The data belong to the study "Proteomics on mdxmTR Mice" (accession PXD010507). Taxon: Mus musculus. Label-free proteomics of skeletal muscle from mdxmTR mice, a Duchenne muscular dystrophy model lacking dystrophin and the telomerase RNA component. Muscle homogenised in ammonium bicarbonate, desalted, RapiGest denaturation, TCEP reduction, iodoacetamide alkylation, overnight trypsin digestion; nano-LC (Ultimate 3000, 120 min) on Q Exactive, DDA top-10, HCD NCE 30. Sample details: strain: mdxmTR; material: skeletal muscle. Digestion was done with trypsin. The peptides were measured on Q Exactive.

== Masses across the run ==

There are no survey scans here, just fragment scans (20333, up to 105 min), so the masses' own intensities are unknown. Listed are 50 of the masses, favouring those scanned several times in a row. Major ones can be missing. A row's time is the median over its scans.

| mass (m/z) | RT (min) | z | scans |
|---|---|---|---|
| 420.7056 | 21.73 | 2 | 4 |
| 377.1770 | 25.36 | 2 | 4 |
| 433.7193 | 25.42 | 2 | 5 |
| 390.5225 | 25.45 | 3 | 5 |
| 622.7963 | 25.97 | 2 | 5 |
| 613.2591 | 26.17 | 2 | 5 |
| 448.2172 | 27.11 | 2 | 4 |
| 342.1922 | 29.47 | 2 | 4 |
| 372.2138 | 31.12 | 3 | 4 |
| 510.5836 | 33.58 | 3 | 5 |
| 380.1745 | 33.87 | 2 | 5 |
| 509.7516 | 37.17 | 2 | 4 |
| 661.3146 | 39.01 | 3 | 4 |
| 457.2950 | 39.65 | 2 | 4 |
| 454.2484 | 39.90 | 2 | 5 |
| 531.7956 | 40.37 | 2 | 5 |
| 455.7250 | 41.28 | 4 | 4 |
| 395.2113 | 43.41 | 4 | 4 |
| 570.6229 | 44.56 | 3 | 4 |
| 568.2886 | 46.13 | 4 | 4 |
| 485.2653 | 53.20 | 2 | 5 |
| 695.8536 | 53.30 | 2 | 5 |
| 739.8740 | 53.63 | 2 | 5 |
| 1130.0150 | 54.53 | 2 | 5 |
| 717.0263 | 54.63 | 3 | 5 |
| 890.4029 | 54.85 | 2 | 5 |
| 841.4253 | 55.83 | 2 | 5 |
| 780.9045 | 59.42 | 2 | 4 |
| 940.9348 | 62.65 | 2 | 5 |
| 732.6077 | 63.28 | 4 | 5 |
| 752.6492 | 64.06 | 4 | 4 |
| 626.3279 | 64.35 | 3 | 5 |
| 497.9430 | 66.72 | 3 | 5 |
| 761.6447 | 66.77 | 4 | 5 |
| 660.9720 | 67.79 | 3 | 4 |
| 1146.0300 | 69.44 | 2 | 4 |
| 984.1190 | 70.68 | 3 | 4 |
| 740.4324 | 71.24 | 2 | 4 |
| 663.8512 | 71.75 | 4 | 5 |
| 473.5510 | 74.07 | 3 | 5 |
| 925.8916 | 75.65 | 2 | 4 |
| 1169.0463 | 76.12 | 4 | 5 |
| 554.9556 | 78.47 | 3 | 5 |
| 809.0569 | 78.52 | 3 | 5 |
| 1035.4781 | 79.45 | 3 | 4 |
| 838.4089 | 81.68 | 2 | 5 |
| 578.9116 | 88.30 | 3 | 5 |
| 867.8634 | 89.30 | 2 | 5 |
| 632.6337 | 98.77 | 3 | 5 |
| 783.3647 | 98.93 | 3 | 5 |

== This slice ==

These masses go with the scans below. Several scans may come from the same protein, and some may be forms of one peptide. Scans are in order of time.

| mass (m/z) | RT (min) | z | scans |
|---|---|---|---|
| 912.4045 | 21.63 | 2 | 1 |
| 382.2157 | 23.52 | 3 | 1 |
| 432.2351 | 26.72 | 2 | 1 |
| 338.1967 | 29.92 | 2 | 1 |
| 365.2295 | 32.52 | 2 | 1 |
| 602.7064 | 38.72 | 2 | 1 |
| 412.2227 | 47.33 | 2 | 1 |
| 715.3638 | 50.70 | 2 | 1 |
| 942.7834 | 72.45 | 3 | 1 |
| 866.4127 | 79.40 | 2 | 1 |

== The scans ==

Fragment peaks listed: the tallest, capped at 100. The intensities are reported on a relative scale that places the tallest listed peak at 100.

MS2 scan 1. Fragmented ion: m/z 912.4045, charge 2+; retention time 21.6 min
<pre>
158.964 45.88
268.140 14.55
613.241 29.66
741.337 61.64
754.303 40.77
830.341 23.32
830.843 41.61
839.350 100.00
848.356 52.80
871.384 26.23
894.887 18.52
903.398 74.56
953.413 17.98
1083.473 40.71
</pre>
Ion assignments:
741.337 → y7+
953.413 → y9+
871.384 → b7+
1083.473 → b9+
839.350 → b15++
268.140 → b2-NH3+
830.341 → b15-H2O++
830.843 → b15-NH3++
903.398 → prec-H2O++
Sequence: QREEQAEPDGTEVADK plus a sodium ion in place of a proton (+21.982 Da), site not determined
Posterior probability: 40%
Close rivals: none

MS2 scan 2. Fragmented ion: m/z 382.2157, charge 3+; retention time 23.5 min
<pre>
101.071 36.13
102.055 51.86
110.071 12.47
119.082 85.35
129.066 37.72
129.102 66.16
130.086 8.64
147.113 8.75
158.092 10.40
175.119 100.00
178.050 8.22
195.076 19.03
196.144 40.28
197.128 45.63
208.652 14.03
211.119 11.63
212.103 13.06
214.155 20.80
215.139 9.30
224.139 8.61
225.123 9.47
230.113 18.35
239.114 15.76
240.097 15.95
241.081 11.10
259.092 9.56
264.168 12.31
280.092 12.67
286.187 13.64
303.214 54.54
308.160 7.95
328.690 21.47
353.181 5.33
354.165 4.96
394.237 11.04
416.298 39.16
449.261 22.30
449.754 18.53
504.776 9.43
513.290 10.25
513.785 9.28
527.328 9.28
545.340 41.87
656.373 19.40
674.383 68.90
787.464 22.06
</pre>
Ion assignments:
175.119 → y1+
303.214 → y2+
416.298 → y3+
208.652 → y3++
545.340 → y4+
674.383 → y5+
787.464 → y6+
394.237 → y6++
230.113 → b2+
158.092 → y1-NH3+
286.187 → y2-NH3+
527.328 → y4-H2O+
264.168 → y4-H2O++
656.373 → y5-H2O+
328.690 → y5-H2O++
449.261 → y7-H2O++
449.754 → y7-NH3++
513.290 → y8-H2O++
513.785 → y8-NH3++
212.103 → b2-H2O+
241.081 → internal EE-H2O
259.092 → internal EE
101.071 → immonium Q
102.055 → immonium E
Sequence: TQQIEELKR
Posterior probability: 85%
Close rivals: TQQLEELKR 15%

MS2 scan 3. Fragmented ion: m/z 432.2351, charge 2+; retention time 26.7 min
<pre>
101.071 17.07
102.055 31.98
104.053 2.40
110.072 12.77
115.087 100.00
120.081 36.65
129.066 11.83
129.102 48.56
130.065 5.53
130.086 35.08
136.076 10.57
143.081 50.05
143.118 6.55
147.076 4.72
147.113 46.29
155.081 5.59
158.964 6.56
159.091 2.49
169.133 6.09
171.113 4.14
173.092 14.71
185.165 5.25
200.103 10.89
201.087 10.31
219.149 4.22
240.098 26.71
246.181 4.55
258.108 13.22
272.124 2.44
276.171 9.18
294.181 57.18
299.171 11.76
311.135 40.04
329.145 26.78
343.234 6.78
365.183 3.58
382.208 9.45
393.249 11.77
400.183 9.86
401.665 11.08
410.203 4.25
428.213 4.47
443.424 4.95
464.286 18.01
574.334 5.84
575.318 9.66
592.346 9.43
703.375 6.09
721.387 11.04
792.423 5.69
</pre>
Ion assignments:
147.113 → y1+
294.181 → y2+
393.249 → y3+
464.286 → y4+
592.346 → y5+
721.387 → y6+
792.423 → y7+
143.081 → b2+
272.124 → b3+
400.183 → b4+
129.102 → y1-H2O+
130.086 → y1-NH3+
276.171 → y2-H2O+
575.318 → y5-NH3+
703.375 → y6-H2O+
115.087 → a2+
143.118 → internal AV-CO
171.113 → internal AV
173.092 → internal AE-CO
200.103 → internal QA
201.087 → internal AE
240.098 → internal EQ-H2O
258.108 → internal EQ
299.171 → internal QAV
311.135 → internal AEQ-H2O
329.145 → internal AEQ
428.213 → internal EQAV
101.071 → immonium Q
102.055 → immonium E
120.081 → immonium F
Sequence: AAEQAVFK
Posterior probability: 99%
Close rivals: none

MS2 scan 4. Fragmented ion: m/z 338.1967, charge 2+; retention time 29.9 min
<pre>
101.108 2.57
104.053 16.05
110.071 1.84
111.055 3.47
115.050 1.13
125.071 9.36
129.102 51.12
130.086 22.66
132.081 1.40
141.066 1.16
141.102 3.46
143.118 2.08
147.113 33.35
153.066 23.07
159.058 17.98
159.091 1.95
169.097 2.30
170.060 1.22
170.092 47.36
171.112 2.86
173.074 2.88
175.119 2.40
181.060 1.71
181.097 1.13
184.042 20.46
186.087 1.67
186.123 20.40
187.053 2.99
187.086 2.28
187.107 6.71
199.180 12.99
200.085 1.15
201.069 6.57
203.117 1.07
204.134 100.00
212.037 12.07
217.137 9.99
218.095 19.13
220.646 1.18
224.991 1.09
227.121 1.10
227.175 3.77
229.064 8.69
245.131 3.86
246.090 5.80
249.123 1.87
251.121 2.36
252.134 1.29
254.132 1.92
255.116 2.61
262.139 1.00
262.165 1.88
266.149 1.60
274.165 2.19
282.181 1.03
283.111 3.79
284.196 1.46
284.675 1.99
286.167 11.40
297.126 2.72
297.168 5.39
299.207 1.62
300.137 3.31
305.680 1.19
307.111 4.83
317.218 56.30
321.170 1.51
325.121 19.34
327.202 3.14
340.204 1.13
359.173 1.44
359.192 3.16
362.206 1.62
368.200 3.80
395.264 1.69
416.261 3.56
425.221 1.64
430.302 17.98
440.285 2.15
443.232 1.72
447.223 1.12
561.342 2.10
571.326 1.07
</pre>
Ion assignments:
147.113 → y1+
204.134 → y2+
317.218 → y3+
245.131 → b2+
359.173 → b4+
129.102 → y1-H2O+
130.086 → y1-NH3+
186.123 → y2-H2O+
187.107 → y2-NH3+
299.207 → y3-H2O+
227.121 → b2-H2O+
217.137 → a2+
101.108 → immonium K
104.053 → immonium M
Sequence: MLGGLGK
Posterior probability: 65%
Close rivals: none

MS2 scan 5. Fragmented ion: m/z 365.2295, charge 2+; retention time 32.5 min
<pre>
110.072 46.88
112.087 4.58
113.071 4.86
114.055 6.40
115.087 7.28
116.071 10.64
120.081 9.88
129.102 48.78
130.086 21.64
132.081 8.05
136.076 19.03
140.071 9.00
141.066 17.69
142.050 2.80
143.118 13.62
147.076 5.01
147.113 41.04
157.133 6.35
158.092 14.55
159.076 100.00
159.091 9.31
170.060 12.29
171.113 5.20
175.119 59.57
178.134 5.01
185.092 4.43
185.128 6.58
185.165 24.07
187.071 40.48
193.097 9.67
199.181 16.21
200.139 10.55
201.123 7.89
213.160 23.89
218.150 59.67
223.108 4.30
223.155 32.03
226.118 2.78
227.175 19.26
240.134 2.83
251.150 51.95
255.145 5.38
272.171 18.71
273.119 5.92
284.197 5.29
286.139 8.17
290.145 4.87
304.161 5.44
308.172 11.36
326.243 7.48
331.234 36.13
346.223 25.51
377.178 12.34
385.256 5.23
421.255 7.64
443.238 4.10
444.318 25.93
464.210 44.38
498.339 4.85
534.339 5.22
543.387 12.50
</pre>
Ion assignments:
147.113 → y1+
218.150 → y2+
331.234 → y3+
444.318 → y4+
543.387 → y5+
187.071 → b2+
286.139 → b3+
129.102 → y1-H2O+
130.086 → y1-NH3+
200.139 → y2-H2O+
201.123 → y2-NH3+
159.076 → a2+
284.197 → internal AVI
326.243 → internal VIL
Sequence: DAVILAK
Posterior probability: 98%
Close rivals: none

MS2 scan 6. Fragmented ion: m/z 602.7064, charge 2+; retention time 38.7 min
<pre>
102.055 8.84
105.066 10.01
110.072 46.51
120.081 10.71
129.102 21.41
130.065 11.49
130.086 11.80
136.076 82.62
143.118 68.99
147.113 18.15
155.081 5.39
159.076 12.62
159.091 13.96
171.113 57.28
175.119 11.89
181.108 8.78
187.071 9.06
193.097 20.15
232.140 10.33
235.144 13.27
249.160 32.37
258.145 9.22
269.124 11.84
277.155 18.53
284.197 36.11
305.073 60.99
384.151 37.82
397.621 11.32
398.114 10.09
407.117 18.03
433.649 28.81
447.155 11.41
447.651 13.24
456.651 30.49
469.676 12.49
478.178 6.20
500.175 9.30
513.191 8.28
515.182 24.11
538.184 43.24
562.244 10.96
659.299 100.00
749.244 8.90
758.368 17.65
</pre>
Ion assignments: -
Sequence: no confident match

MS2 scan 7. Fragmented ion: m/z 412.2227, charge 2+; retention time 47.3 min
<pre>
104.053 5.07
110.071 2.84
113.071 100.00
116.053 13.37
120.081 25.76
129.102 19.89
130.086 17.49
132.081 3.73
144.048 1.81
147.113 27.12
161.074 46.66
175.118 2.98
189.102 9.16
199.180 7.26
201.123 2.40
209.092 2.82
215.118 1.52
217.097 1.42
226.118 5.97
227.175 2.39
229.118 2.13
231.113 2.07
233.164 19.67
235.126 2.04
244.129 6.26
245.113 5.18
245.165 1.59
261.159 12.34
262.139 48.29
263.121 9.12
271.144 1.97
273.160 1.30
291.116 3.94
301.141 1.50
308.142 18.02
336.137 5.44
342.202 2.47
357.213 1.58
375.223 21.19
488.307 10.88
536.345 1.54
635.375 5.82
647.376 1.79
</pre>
Ion assignments:
147.113 → y1+
262.139 → y2+
375.223 → y3+
488.307 → y4+
635.375 → y5+
336.137 → b3+
129.102 → y1-H2O+
130.086 → y1-NH3+
244.129 → y2-H2O+
245.113 → y2-NH3+
357.213 → y3-H2O+
161.074 → a2+
308.142 → a3+
199.180 → internal LL-CO
201.123 → internal LD-CO
227.175 → internal LL
229.118 → internal LD
233.164 → internal FL-CO
261.159 → internal FL
342.202 → internal LLD
104.053 → immonium M
120.081 → immonium F
Sequence: MGFLLDK
Posterior probability: 99%
Close rivals: none

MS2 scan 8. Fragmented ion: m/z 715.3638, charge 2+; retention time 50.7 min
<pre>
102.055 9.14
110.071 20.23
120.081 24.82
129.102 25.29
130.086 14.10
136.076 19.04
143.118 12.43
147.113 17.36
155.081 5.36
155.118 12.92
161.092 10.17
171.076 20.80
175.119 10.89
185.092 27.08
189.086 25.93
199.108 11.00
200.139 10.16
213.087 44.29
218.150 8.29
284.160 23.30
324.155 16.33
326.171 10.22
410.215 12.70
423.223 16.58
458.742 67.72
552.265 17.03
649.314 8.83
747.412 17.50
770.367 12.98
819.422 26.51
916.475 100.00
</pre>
Ion assignments:
147.113 → y1+
218.150 → y2+
819.422 → y7+
410.215 → y7++
916.475 → y8+
458.742 → y8++
189.086 → b2+
129.102 → y1-H2O+
130.086 → y1-NH3+
200.139 → y2-H2O+
171.076 → b2-H2O+
284.160 → b3-H2O+
161.092 → a2+
185.092 → internal PD-CO
213.087 → internal PD
324.155 → internal PPE
326.171 → internal LPD
423.223 → internal LPDP
552.265 → internal PPEVE
102.055 → immonium E
120.081 → immonium F
Sequence: TSLPDPPEVEFAK
Posterior probability: 90%
Close rivals: none

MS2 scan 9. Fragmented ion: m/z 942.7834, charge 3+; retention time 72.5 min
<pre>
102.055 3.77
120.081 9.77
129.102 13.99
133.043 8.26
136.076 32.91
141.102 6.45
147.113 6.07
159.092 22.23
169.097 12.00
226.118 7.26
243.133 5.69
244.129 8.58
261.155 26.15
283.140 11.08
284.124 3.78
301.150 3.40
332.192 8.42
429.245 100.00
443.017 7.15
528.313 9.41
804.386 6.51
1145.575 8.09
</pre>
Ion assignments:
147.113 → y1+
261.155 → y2+
332.192 → y3+
429.245 → y4+
528.313 → y5+
804.386 → b9+
1145.575 → b12+
129.102 → y1-H2O+
244.129 → y2-NH3+
141.102 → internal PA-CO
169.097 → internal PA
243.133 → internal LE
283.140 → internal PAN
102.055 → immonium E
133.043 → immonium C(cam)
136.076 → immonium Y
159.092 → immonium W
Sequence: IGAGGIDGYLVEYC(+57.02)LEGSEEWVPANK
Posterior probability: 90%
Close rivals: none

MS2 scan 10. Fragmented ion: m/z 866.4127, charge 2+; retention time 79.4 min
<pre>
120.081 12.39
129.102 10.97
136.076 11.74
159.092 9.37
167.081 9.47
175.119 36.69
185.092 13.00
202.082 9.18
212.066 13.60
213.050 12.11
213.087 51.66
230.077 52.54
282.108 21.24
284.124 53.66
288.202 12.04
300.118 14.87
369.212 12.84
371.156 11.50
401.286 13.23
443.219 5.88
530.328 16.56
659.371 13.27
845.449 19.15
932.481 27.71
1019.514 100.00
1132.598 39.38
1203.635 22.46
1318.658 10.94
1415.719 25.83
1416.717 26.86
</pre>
Ion assignments:
175.119 → y1+
288.202 → y2+
401.286 → y3+
530.328 → y4+
659.371 → y5+
845.449 → y6+
932.481 → y7+
1019.514 → y8+
1132.598 → y9+
1203.635 → y10+
1318.658 → y11+
1415.719 → y12+
230.077 → b2+
212.066 → b2-H2O+
213.050 → b2-NH3+
202.082 → a2+
167.081 → internal SP-H2O
185.092 → internal SP
213.087 → internal PD
282.108 → internal SPD-H2O
284.124 → internal PDA
300.118 → internal SPD
371.156 → internal SPDA
159.092 → immonium W
1416.717 → y12+ M+1
Sequence: DNSPDALSSWEELLR
Posterior probability: 99%
Close rivals: none

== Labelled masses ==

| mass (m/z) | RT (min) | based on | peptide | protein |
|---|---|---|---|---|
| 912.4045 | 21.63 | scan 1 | QREEQAEPDGTEVADK and a sodium ion in place of a proton (+21.982 Da), position not fixed by the fragments (only a guess) | Myh4 (or a close relative), if the peptide is right |
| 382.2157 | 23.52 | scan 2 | TQQIEELKR | Myh4 (or a close relative) |
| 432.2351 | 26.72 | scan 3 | AAEQAVFK | Mybpc2 |
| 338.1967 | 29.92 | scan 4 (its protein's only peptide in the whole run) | MLGGLGK (uncertain) | Fam25a, if the peptide is right (rests on one peptide) |
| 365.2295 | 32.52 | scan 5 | DAVILAK | Mybpc2 |
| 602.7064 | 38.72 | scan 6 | not assigned | - |
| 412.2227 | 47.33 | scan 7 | MGFLLDK | Pbxip1 |
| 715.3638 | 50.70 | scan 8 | TSLPDPPEVEFAK | Neb |
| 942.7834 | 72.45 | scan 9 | IGAGGIDGYLVEYC(+57.02)LEGSEEWVPANK | Mybpc2 |
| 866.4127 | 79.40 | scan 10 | DNSPDALSSWEELLR | Pbxip1 |

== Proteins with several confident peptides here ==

- Scans 3, 5 and 9: 3 peptides of Myosin-binding protein C, fast-type (Mybpc2, Q5XKE0). These scans cover residues 64-70, 447-454 and 758-783 of its 1136 residues.
- Scans 7 and 10: 2 peptides of Pre-B-cell leukemia transcription factor-interacting protein 1 (Pbxip1, Q3TVI8). These scans cover residues 268-274 and 561-575 of its 727 residues.